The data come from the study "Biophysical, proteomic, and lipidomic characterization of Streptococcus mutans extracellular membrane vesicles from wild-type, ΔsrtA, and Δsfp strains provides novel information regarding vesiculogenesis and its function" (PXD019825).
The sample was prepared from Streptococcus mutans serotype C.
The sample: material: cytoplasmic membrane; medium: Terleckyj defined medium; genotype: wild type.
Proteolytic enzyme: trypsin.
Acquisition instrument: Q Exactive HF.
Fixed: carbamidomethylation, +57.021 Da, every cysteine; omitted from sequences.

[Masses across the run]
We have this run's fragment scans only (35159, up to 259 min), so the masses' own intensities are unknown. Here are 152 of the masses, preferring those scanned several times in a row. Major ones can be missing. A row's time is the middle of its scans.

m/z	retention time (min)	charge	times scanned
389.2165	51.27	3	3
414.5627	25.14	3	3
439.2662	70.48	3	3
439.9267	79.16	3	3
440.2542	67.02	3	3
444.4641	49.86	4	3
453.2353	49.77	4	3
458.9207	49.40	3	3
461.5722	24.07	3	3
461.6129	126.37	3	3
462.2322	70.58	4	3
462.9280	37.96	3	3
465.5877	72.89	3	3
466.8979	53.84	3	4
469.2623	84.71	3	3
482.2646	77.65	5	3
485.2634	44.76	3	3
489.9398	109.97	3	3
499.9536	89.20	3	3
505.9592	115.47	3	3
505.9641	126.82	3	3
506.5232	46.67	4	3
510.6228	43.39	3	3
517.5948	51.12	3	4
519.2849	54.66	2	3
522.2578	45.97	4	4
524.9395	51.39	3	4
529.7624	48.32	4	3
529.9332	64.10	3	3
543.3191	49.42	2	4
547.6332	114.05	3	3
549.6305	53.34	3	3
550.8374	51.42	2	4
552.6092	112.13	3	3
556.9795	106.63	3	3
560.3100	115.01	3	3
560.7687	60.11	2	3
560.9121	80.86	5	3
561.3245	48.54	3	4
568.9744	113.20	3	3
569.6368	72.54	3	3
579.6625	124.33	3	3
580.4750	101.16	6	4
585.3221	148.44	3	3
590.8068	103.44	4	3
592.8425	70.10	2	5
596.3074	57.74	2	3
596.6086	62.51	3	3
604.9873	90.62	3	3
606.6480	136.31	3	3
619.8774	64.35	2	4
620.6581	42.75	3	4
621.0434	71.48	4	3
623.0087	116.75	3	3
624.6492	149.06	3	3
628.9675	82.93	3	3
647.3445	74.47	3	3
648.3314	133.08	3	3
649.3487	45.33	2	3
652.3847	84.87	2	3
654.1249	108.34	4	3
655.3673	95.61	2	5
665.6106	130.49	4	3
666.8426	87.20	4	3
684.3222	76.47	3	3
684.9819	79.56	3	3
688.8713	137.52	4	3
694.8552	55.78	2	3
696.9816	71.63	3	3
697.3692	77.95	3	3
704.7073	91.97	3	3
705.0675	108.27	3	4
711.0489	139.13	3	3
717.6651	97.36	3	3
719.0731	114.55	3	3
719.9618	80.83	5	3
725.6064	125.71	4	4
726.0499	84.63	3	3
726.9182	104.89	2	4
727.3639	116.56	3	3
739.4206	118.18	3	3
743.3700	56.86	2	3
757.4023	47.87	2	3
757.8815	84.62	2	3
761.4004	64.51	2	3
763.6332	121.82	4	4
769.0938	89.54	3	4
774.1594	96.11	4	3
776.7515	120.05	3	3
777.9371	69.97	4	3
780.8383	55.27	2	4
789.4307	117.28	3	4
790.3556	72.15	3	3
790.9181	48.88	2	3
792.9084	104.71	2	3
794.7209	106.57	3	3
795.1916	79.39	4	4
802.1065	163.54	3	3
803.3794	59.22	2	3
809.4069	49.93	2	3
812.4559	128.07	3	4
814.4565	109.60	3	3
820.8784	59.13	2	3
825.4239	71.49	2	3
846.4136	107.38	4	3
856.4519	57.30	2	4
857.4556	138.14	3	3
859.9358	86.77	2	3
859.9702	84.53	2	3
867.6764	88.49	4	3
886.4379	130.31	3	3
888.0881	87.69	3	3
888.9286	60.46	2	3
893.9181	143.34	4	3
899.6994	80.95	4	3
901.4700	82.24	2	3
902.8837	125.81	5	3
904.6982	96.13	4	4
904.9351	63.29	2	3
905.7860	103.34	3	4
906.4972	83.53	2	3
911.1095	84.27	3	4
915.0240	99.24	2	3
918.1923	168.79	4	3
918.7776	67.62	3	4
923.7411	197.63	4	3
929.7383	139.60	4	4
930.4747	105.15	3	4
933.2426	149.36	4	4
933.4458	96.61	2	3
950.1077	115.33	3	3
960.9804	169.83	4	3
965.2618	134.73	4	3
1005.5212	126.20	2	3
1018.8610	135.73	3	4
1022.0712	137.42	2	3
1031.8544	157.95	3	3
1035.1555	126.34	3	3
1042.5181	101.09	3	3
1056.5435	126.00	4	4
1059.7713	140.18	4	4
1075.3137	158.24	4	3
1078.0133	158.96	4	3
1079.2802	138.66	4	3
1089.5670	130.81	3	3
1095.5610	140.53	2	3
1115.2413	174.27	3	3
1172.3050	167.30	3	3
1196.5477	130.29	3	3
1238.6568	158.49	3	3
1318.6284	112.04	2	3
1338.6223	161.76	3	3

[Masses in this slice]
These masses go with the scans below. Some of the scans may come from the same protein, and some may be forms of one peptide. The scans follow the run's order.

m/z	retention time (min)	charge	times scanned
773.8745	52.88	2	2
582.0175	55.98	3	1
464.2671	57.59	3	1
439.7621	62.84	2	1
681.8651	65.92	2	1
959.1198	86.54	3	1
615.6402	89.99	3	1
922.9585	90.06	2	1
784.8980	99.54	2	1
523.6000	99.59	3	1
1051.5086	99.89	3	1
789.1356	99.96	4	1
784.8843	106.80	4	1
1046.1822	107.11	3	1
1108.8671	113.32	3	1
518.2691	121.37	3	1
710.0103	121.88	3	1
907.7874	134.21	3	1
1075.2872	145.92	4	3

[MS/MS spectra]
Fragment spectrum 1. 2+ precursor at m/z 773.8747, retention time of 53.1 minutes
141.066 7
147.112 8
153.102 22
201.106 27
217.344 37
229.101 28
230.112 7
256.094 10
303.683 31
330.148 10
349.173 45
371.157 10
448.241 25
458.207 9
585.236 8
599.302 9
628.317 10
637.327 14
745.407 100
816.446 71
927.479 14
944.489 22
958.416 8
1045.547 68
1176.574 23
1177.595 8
Proposed peptide: ASDPMTQAPSLVSDK
Posterior probability: 99%
Peak identities: b2-18 at 141.066, y1 at 147.112, int PM-28 at 201.106, int PM at 229.101, int TQ at 230.112, b3-18 at 256.094, int PMT at 330.148, y3 at 349.173, b4 at 371.157, y4 at 448.241, int PMTQ at 458.207, b6-18 at 585.236, int PSLVSD at 599.302, y12-18(2+) at 628.317, y12(2+) at 637.327, y7 at 745.407, y8 at 816.446, y9-17 at 927.479, y9 at 944.489, y10 at 1045.547, y11 at 1176.574

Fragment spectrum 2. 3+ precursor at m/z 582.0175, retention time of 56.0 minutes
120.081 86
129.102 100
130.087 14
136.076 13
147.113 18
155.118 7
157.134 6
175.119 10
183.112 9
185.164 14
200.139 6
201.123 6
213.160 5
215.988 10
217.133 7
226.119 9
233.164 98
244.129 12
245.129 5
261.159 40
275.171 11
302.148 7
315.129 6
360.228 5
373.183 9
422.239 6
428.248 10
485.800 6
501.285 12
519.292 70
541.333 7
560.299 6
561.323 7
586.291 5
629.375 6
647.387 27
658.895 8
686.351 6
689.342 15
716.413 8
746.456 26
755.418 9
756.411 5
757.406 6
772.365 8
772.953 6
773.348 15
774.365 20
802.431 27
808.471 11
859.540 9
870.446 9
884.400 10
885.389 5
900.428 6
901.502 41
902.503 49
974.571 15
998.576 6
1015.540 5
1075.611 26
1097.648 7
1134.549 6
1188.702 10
Proposed peptide: KAIDKLTDIVKPFGAK
Posterior probability: 99%
Peak identities: F immonium at 120.081, y1-18 at 129.102, y1-17 at 130.087, y1 at 147.113, b2-17 at 183.112, b2 at 200.139, y2-17 at 201.123, y3 at 275.171, int PFG at 302.148, y4 at 422.239, b4 at 428.248, y5 at 519.292, y6 at 647.387, y12(2+) at 658.895, y13(2+) at 716.413, y7 at 746.456, y14(2+) at 772.953, y15(2+) at 808.471, y8 at 859.540, y9 at 974.571, b9 at 998.576, y10 at 1075.611, b10 at 1097.648, y11 at 1188.702

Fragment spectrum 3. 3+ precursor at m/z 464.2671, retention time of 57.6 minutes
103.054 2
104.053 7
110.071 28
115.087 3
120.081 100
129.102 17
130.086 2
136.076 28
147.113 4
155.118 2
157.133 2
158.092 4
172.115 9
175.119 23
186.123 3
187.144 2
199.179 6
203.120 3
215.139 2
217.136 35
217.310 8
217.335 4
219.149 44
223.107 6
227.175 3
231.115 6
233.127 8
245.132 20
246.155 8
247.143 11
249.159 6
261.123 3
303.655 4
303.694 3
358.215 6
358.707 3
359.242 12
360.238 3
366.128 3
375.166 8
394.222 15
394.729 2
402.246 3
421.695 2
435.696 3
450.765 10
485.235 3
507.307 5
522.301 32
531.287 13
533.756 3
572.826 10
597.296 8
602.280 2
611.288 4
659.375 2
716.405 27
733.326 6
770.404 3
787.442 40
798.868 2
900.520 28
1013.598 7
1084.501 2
Proposed peptide: FVMLLAGKENIR
Posterior probability: 99%
Peak identities: M immonium at 104.053, F immonium at 120.081, y1-17 at 158.092, y1 at 175.119, int GK at 186.123, int LL-28 at 199.179, int VM-28 at 203.120, int ML-28 at 217.136, a2 at 219.149, int LL at 227.175, int VM at 231.115, int ML at 245.132, b2 at 247.143, int MLL at 358.215, y6(2+) at 358.707, y7(2+) at 394.222, y3 at 402.246, y8(2+) at 450.765, y9(2+) at 507.307, y4 at 531.287, y10(2+) at 572.826, y5 at 659.375, y6 at 716.405, y7-17 at 770.404, y7 at 787.442, y8 at 900.520, y9 at 1013.598

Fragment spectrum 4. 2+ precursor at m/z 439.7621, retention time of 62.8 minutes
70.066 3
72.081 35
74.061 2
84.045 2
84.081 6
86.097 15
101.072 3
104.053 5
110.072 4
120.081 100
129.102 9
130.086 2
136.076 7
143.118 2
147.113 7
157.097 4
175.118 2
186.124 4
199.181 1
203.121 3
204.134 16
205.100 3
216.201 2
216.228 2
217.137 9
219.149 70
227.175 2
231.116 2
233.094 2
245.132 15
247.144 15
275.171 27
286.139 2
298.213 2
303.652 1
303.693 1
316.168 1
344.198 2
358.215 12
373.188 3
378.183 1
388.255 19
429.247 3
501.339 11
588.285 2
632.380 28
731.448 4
Relative to scan 3, the neutral mass is about 512.27 Da lighter. Recurring here: scan 3's b2. Moved by the same mass: that scan's y6 to 204.134 (y2 here), y7 to 275.171 (y3 here), y8 to 388.255 (y4 here), y9 to 501.339 (y5 here).
Proposed peptide: FVMLLAGK
Posterior probability: 99%
Peak identities: V immonium at 72.081, K-17 immonium at 84.081, L/I immonium at 86.097, M immonium at 104.053, F immonium at 120.081, y1-18 at 129.102, y1-17 at 130.086, y1 at 147.113, y2-18 at 186.124, int LL-28 at 199.181, int VM-28 at 203.121, y2 at 204.134, int ML-28 at 217.137, a2 at 219.149, int LL at 227.175, int VM at 231.116, int ML at 245.132, b2 at 247.144, y3 at 275.171, int LLA at 298.213, int VML at 344.198, int MLL at 358.215, b3 at 378.183, y4 at 388.255, y5 at 501.339, y6 at 632.380, y7 at 731.448

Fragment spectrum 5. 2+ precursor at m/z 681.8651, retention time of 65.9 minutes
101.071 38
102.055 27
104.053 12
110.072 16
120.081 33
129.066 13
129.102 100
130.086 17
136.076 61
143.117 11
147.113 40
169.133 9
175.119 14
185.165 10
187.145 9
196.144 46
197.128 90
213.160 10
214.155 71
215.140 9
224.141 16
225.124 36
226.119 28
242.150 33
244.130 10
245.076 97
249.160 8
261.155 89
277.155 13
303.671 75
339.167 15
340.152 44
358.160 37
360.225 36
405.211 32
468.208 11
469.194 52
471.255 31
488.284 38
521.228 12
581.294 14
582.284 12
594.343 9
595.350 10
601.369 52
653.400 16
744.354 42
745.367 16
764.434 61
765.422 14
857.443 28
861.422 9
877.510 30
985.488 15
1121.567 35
Proposed peptide: QLDELYLQVNK
Posterior probability: 99%
Peak identities: a1 at 101.071, E immonium at 102.055, y1-18 at 129.102, y1-17 at 130.086, Y immonium at 136.076, y1 at 147.113, a2 at 214.155, b2-18 at 224.141, b2-17 at 225.124, b2 at 242.150, y2-17 at 244.130, int DE at 245.076, int LY-28 at 249.160, y2 at 261.155, int LY at 277.155, b3-18 at 339.167, b3-17 at 340.152, int LDE at 358.160, y3 at 360.225, int YLQ at 405.211, b4-18 at 468.208, b4-17 at 469.194, y4-17 at 471.255, y4 at 488.284, int DELY at 521.228, b5-18 at 581.294, b5-17 at 582.284, y5 at 601.369, b6-18 at 744.354, y6 at 764.434, b7-18 at 857.443, y7 at 877.510, b8-18 at 985.488

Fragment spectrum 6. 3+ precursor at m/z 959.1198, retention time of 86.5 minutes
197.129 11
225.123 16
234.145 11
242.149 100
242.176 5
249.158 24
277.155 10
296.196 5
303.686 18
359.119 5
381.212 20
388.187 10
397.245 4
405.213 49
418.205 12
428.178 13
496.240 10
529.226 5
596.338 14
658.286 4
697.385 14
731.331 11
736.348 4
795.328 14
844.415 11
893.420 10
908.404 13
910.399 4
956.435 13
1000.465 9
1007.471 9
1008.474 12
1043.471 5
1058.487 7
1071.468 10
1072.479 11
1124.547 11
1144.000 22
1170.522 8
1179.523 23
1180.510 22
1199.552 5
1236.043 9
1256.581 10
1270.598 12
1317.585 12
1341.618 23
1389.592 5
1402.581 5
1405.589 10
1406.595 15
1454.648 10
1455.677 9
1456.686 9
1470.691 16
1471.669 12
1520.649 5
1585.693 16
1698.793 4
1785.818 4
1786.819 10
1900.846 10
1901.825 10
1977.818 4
Proposed peptide: LQYIAGDDVDSLDEAASRPYAEDFSK
Posterior probability: 90%
Peak identities: b2-17 at 225.123, y2 at 234.145, b2 at 242.149, int YI-28 at 249.158, int YI at 277.155, int AGDD at 359.119, y3 at 381.212, b3-17 at 388.187, b3 at 405.213, y4 at 496.240, y16(2+) at 893.420, y8 at 956.435, y18(2+) at 1000.465, b10-18 at 1072.479, y21(2+) at 1144.000, y22-18(2+) at 1170.522, y22(2+) at 1179.523, y10 at 1199.552, y23(2+) at 1236.043, y11 at 1270.598, y24(2+) at 1317.585, y12 at 1341.618, y13 at 1470.691, y14 at 1585.693, y15 at 1698.793, y16 at 1785.818, y17 at 1900.846

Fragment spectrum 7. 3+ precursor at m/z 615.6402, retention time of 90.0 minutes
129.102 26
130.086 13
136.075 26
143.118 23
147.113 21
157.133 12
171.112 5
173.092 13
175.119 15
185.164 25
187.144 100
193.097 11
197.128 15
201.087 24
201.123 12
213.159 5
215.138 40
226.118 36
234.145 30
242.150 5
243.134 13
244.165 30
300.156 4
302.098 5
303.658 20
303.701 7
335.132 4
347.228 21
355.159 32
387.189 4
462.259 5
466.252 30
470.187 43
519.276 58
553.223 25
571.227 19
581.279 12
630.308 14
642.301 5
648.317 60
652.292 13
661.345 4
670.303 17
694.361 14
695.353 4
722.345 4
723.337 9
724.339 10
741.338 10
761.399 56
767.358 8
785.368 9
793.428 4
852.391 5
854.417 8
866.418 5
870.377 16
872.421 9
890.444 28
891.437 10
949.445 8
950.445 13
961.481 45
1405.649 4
Proposed peptide: TLPQEDTVAELEGDLSK
Posterior probability: 99%
Peak identities: y1-18 at 129.102, y1-17 at 130.086, int VA-28 at 143.118, y1 at 147.113, int VA at 171.112, int AE-28 at 173.092, a2 at 187.144, b2-18 at 197.128, int AE at 201.087, int TV at 201.123, b2 at 215.138, int PQ at 226.118, y2 at 234.145, int EL at 243.134, int VAE at 300.156, int EGD at 302.098, y3 at 347.228, int PQE at 355.159, int DTVA at 387.189, y4 at 462.259, int PQED at 470.187, y5 at 519.276, y6-18 at 630.308, y6 at 648.317, int PQEDTV at 670.303, y7 at 761.399, y14(2+) at 767.358, b7 at 785.368, b8-18 at 866.418, y16(2+) at 872.421, y8 at 890.444, y9 at 961.481, y13 at 1405.649

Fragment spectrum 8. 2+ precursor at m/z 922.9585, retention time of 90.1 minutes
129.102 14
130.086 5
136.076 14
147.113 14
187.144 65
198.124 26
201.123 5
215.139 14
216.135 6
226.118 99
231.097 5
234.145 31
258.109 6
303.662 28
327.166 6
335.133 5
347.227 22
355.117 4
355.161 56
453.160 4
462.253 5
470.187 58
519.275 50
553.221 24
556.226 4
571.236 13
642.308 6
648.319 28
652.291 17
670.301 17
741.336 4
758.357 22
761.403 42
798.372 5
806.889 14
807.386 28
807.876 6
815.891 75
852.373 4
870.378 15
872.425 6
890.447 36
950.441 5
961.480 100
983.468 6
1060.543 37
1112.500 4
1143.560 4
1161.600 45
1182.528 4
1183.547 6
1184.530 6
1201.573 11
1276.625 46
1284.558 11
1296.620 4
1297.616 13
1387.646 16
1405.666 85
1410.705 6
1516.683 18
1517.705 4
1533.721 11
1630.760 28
The same neutral mass as scan 7, at another charge and at about the same time. Recurring here: scan 7's y4, y5, y6, y7, y8, y9, y13 and y16(2+).
Proposed peptide: TLPQEDTVAELEGDLSK
Posterior probability: 99%
Peak identities: y1-18 at 129.102, y1-17 at 130.086, y1 at 147.113, a2 at 187.144, int PQ-28 at 198.124, int TV at 201.123, b2 at 215.139, y2-18 at 216.135, int PQ at 226.118, y2 at 234.145, int QE at 258.109, y3 at 347.227, int PQE at 355.161, y4 at 462.253, int PQED at 470.187, y5 at 519.275, int PQEDT at 571.236, y6 at 648.319, int PQEDTV at 670.301, y14-18(2+) at 758.357, y7 at 761.403, y15-18(2+) at 806.889, y15-17(2+) at 807.386, y15(2+) at 815.891, y16(2+) at 872.425, y8 at 890.447, y9 at 961.480, y10 at 1060.543, y11 at 1161.600, y12 at 1276.625, y13-18 at 1387.646, y13 at 1405.666, y14-17 at 1516.683, y14 at 1533.721, y15 at 1630.760

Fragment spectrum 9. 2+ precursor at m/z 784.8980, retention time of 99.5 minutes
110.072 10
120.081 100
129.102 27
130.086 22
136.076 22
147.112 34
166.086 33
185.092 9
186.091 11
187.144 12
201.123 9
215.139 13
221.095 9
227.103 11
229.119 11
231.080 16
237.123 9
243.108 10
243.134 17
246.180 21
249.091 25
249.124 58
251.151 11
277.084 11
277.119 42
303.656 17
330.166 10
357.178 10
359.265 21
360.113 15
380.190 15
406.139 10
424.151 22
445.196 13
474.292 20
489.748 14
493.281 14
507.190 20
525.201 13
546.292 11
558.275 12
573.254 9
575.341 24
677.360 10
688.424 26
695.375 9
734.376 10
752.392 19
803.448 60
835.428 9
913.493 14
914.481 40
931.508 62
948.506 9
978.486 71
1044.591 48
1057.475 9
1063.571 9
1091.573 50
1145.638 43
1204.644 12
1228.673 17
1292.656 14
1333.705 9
Proposed peptide: FEM[Oxidation]TLQDLTDLVK
Posterior probability: 99%
Peak identities: F immonium at 120.081, y1-18 at 129.102, y1-17 at 130.086, y1 at 147.112, int TL-28 at 187.144, int DL-28 at 201.123, int TL at 215.139, int M[Oxidation]T-28 at 221.095, int DL at 229.119, int M[Oxidation]T-18 at 231.080, y2 at 246.180, int M[Oxidation]T at 249.091, a2 at 249.124, int EM[Oxidation] at 277.084, b2 at 277.119, int DLT at 330.166, int LQD at 357.178, y3 at 359.265, b3-18 at 406.139, b3 at 424.151, y4 at 474.292, b4-18 at 507.190, b4 at 525.201, y5 at 575.341, y6 at 688.424, y7 at 803.448, y8-18 at 913.493, y8-17 at 914.481, y8 at 931.508, y9 at 1044.591, y10 at 1145.638, y11-64 at 1228.673

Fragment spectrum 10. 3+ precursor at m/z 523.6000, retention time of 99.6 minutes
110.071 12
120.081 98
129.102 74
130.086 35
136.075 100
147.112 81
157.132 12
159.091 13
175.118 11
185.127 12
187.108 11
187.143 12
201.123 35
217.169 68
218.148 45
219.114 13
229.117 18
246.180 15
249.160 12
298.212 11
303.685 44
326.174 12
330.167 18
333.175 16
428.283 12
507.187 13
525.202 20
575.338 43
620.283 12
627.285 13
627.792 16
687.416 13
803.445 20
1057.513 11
Same neutral mass as scan 9, at another charge and at about the same time. The peaks in common include that scan's b4, y1, y2, y5 and y7.
Proposed peptide: FEM[Oxidation]TLQDLTDLVK
Posterior probability: 90%
Peak identities: F immonium at 120.081, y1-18 at 129.102, y1-17 at 130.086, y1 at 147.112, y2 at 246.180, int DLT at 330.167, b4-18 at 507.187, b4 at 525.202, y5 at 575.338, y7 at 803.445

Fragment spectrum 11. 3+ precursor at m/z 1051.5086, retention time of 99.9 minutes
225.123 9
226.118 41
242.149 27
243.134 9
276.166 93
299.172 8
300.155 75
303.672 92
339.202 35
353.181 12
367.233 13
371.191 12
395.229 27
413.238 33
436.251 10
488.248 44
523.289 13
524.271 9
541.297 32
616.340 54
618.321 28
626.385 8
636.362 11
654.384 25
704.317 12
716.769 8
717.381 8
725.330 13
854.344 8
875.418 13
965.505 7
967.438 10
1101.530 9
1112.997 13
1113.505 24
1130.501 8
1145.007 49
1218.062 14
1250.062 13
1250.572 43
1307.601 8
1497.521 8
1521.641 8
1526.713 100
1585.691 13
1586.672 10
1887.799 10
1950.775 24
Proposed peptide: GIELQLPLPQISYDTAM[Oxidation]NNYGSDKPDTR
Posterior probability: 90%
Peak identities: int IE-18 at 225.123, int PQ at 226.118, int LQ at 242.149, int IE at 243.134, y2 at 276.166, b3 at 300.155, int QLP at 339.202, int ELQ-18 at 353.181, int ELQ at 371.191, b4-18 at 395.229, b4 at 413.238, y4 at 488.248, b5-18 at 523.289, b5-17 at 524.271, b5 at 541.297, y5 at 616.340, a6 at 626.385, b6 at 654.384, y8 at 875.418, y20(2+) at 1145.007, y14 at 1585.691

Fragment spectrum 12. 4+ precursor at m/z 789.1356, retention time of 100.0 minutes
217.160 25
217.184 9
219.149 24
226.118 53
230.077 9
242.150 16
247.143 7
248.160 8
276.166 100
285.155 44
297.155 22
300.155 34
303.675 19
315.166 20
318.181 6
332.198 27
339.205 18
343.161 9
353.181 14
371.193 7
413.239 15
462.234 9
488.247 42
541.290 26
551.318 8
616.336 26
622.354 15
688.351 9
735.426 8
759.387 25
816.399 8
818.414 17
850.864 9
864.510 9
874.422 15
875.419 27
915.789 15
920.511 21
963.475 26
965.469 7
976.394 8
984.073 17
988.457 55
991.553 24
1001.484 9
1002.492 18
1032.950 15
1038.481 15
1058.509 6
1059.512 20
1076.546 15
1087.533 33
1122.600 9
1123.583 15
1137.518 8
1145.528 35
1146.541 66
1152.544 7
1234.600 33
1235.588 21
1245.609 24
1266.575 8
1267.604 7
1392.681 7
Proposed peptide: GIELQLPLPQISYDTAM[Oxidation]NNYGSDKPDTR selected as M+1
Posterior probability: 85%
Peak identities: y2 at 276.166, b3 at 300.155, int QLP at 339.205, int ELQ-18 at 353.181, int ELQ at 371.193, b4 at 413.239, y4 at 488.247, b5 at 541.290, y5 at 616.336, y7 at 818.414, y15(2+) at 850.864, b8 at 864.510, y8 at 875.419, y9 at 1038.481, y10 at 1152.544, y11 at 1266.575

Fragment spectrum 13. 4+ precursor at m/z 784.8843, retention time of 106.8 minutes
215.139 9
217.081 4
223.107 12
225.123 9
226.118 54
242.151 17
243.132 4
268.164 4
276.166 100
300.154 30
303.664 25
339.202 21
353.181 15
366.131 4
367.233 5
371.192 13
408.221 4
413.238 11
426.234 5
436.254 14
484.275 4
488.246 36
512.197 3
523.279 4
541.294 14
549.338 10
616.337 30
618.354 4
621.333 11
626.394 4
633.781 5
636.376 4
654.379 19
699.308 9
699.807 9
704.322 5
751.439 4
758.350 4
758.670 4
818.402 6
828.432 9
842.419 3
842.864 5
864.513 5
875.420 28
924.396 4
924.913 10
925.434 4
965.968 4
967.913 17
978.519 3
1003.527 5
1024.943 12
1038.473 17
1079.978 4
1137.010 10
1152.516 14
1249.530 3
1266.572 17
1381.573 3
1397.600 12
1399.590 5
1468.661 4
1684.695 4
Compared with scan 11, the neutral mass is about 16.00 Da lighter. Recurring here: scan 11's b3, b4, b5, b6, y2, y4, y5 and y8. Moved by the same mass, divided by the ion's charge: scan 11's y20(2+) to 1137.010.
Proposed peptide: GIELQLPLPQISYDTAMNNYGSDKPDTR
Posterior probability: 99%
Peak identities: int IE-28 at 215.139, int DT at 217.081, int IE-18 at 225.123, int PQ at 226.118, int LQ at 242.151, int IE at 243.132, y2 at 276.166, b3 at 300.154, int QLP at 339.202, int ELQ-18 at 353.181, int SYD at 366.131, int ELQ at 371.192, b4 at 413.238, int PQIS at 426.234, int PLPQ at 436.254, int IELQ at 484.275, y4 at 488.246, b5-18 at 523.279, b5 at 541.294, int PLPQI at 549.338, y5 at 616.337, y11(2+) at 633.781, b6-18 at 636.376, b6 at 654.379, y12(2+) at 699.308, y12(2+) isotope at 699.807, int PQISYD at 704.322, b7 at 751.439, y20(3+) at 758.350, y7 at 818.402, y15(2+) at 842.864, b8 at 864.513, y8 at 875.420, y16(2+) at 924.396, y17(2+) at 967.913, y9 at 1038.473, y19-17(2+) at 1079.978, y20(2+) at 1137.010, y10 at 1152.516, y11-17 at 1249.530, y11 at 1266.572, y12 at 1397.600, y13 at 1468.661, y15 at 1684.695

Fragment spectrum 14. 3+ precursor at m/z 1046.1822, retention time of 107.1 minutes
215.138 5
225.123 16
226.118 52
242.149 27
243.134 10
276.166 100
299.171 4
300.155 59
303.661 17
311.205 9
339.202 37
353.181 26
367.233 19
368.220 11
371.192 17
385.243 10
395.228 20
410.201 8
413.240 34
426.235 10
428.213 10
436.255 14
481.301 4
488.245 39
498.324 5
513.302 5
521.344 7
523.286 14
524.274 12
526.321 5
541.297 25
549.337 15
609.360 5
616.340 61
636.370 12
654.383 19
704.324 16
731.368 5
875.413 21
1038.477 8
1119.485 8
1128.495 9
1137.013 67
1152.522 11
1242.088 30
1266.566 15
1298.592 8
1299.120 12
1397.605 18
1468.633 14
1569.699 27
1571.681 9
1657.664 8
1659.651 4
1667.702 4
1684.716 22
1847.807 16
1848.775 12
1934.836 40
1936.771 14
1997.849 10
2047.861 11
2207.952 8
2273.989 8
The same neutral mass as scan 13, in a different charge state and at about the same time. The peaks in common include that scan's y8, y9, y10, y11, y12, y13, y15 and y20(2+).
Proposed peptide: GIELQLPLPQISYDTAMNNYGSDKPDTR
Posterior probability: 99%
Peak identities: int IE-28 at 215.138, int IE-18 at 225.123, int PQ at 226.118, int LQ at 242.149, int IE at 243.134, y2 at 276.166, b3 at 300.155, int QLP at 339.202, int ELQ-18 at 353.181, int ELQ at 371.192, a4 at 385.243, b4-18 at 395.228, b4 at 413.240, int PQIS at 426.235, int SDKP at 428.213, int PLPQ at 436.255, y4 at 488.245, a5 at 513.302, b5-18 at 523.286, b5-17 at 524.274, b5 at 541.297, int PLPQI at 549.337, y5 at 616.340, b6-18 at 636.370, b6 at 654.383, int PQISYD at 704.324, y6 at 731.368, y8 at 875.413, y9 at 1038.477, y20-17(2+) at 1128.495, y20(2+) at 1137.013, y10 at 1152.522, y22(2+) at 1242.088, y11 at 1266.566, y12 at 1397.605, y13 at 1468.633, y14 at 1569.699, y15-17 at 1667.702, y15 at 1684.716, y16 at 1847.807, y17 at 1934.836

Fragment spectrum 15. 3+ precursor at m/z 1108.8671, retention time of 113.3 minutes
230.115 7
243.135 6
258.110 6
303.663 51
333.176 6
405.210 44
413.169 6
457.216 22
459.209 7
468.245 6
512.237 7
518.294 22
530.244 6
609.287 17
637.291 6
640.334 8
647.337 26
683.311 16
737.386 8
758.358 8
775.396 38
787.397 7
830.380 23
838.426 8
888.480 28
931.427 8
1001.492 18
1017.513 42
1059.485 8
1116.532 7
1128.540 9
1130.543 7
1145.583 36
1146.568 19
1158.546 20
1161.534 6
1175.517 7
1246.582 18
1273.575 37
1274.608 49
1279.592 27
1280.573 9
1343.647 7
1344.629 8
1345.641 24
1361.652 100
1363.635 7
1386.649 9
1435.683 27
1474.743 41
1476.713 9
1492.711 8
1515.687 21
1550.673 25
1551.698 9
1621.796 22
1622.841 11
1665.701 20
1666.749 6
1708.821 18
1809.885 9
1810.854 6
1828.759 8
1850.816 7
Proposed peptide: GDRQPEFTQVDLETSFLSEQEIQEITER
Posterior probability: 99%
Peak identities: int TQ at 230.115, int LE at 243.135, int EQ at 258.110, y3 at 405.210, b4 at 457.216, int DLET at 459.209, y4 at 518.294, b9(2+) at 530.244, b11(2+) at 637.291, y5 at 647.337, b6 at 683.311, b13(2+) at 758.358, y6 at 775.396, b7 at 830.380, y7 at 888.480, b8 at 931.427, y8 at 1017.513, b9 at 1059.485, y9-17 at 1128.540, y9 at 1145.583, b10 at 1158.546, b11 at 1273.575, y10 at 1274.608, y11-18 at 1343.647, y11-17 at 1344.629, y11 at 1361.652, b12 at 1386.649, y12 at 1474.743, b13 at 1515.687, y13 at 1621.796, y14 at 1708.821, y15 at 1809.885

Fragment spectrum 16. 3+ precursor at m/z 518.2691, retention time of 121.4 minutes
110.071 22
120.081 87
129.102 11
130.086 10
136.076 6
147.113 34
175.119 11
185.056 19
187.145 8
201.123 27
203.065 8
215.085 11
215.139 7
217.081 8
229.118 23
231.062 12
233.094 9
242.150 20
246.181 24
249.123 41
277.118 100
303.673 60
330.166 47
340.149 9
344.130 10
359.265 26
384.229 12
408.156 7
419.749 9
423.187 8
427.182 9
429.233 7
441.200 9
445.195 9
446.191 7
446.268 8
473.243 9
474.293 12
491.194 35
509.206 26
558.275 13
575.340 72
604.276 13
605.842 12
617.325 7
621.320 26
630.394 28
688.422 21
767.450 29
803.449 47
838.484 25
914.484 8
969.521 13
Against scan 10, the neutral mass is about 15.99 Da lighter. The peaks in common include scan 10's y1, y2, y5 and y7. Moved by the same mass: that scan's b4 to 509.206.
Proposed peptide: FEMTLQDLTDLVK
Posterior probability: 99%
Peak identities: F immonium at 120.081, y1-18 at 129.102, y1-17 at 130.086, y1 at 147.113, int TL-28 at 187.145, int DL-28 at 201.123, int MT-18 at 215.085, int TL at 215.139, int TD at 217.081, int DL at 229.118, int MT at 233.094, int LQ at 242.150, y2 at 246.181, a2 at 249.123, b2 at 277.118, int DLT at 330.166, y3 at 359.265, b3 at 408.156, int TDLV at 429.233, int DLTD at 445.195, y4 at 474.293, b4-18 at 491.194, b4 at 509.206, y5 at 575.340, b5-18 at 604.276, y6 at 688.422, y7 at 803.449, y8-17 at 914.484
Apparently also in the isolation window: DDLAAVMAHLAASLR (3+), giving y1 at 175.119, b2 at 231.062, y4 at 446.268, y6 at 630.394, y7 at 767.450, y8 at 838.484

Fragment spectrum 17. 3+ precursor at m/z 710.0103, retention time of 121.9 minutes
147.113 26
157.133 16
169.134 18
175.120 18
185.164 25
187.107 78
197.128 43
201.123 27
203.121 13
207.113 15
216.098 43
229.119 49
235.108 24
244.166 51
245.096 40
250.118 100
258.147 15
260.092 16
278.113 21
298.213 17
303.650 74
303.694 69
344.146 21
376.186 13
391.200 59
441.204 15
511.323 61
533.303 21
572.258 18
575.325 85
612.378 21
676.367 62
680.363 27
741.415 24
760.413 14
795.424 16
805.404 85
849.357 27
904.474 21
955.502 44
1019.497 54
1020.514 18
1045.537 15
Proposed peptide: NYLDDLDFIDVETPM[Oxidation]LAK
Posterior probability: 99%
Peak identities: y1 at 147.113, y2-17 at 201.123, a2 at 250.118, b2 at 278.113, int LDD at 344.146, int LDF at 376.186, b3 at 391.200, y5-64 at 511.323, y5 at 575.325, y6 at 676.367, y7-64 at 741.415, y7 at 805.404, b7 at 849.357, y8 at 904.474, y9-64 at 955.502, y9 at 1019.497

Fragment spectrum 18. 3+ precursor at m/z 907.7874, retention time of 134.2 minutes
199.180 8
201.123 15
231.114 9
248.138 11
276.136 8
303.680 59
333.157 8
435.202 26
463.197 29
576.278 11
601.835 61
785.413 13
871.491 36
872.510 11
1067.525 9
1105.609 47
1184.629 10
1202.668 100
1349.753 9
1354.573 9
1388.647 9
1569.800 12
Proposed peptide: QFGFLLEAMDYGFPPHGGLALGLDR
Posterior probability: 90%
Peak identities: a2 at 248.138, b2 at 276.136, b3 at 333.157, b4-17 at 463.197, b5-17 at 576.278, y12(2+) at 601.835, y15(2+) at 785.413, y9 at 871.491, y11 at 1105.609, y12 at 1202.668, y13 at 1349.753, y15 at 1569.800

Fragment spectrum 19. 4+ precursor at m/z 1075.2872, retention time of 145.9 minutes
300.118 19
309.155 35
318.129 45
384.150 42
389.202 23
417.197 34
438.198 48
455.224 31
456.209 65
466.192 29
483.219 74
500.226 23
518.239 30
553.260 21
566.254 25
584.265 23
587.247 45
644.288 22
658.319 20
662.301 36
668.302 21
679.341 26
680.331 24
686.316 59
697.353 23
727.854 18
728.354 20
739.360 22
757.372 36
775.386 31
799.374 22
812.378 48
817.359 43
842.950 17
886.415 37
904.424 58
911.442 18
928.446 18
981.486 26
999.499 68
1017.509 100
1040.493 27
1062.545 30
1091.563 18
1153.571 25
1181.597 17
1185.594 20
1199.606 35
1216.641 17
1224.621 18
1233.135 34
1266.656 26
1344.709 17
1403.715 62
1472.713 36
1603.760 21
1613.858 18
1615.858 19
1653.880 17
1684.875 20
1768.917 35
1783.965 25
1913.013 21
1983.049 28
Proposed peptide: not identified

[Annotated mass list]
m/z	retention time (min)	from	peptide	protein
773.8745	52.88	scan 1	ASDPMTQAPSLVSDK	aspS2
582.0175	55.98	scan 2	KAIDKLTDIVKPFGAK	aspS2
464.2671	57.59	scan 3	FVMLLAGKENIR	aspS2
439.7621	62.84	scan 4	FVMLLAGK	aspS2
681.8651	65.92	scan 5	QLDELYLQVNK	aspS2
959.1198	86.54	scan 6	LQYIAGDDVDSLDEAASRPYAEDFSK	wapA
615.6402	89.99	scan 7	TLPQEDTVAELEGDLSK	aspS2
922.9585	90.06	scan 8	TLPQEDTVAELEGDLSK	aspS2
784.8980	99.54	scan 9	FEM[Oxidation]TLQDLTDLVK	aspS2
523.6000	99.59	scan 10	FEM[Oxidation]TLQDLTDLVK	aspS2
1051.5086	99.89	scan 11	GIELQLPLPQISYDTAM[Oxidation]NNYGSDKPDTR	aspS2
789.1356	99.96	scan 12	GIELQLPLPQISYDTAM[Oxidation]NNYGSDKPDTR selected as M+1	aspS2
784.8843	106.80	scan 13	GIELQLPLPQISYDTAMNNYGSDKPDTR	aspS2
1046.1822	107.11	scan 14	GIELQLPLPQISYDTAMNNYGSDKPDTR	aspS2
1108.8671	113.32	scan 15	GDRQPEFTQVDLETSFLSEQEIQEITER	aspS2
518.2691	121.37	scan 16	FEMTLQDLTDLVK	aspS2
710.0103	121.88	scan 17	NYLDDLDFIDVETPM[Oxidation]LAK	aspS2
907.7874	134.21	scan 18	QFGFLLEAMDYGFPPHGGLALGLDR	aspS2
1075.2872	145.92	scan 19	unknown	-

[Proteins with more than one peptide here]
- Scans 1, 2, 3, 4, 5, 7, 8, 9, 10, 11, 12, 13, 14, 15, 16, 17 and 18: 11 peptides of Aspartate--tRNA ligase 2 (aspS2, Q8DRV9). These scans cover residues 153-170, 226-253, 264-304, 332-347, 447-463, 508-544 and 555-580 of its 589 residues.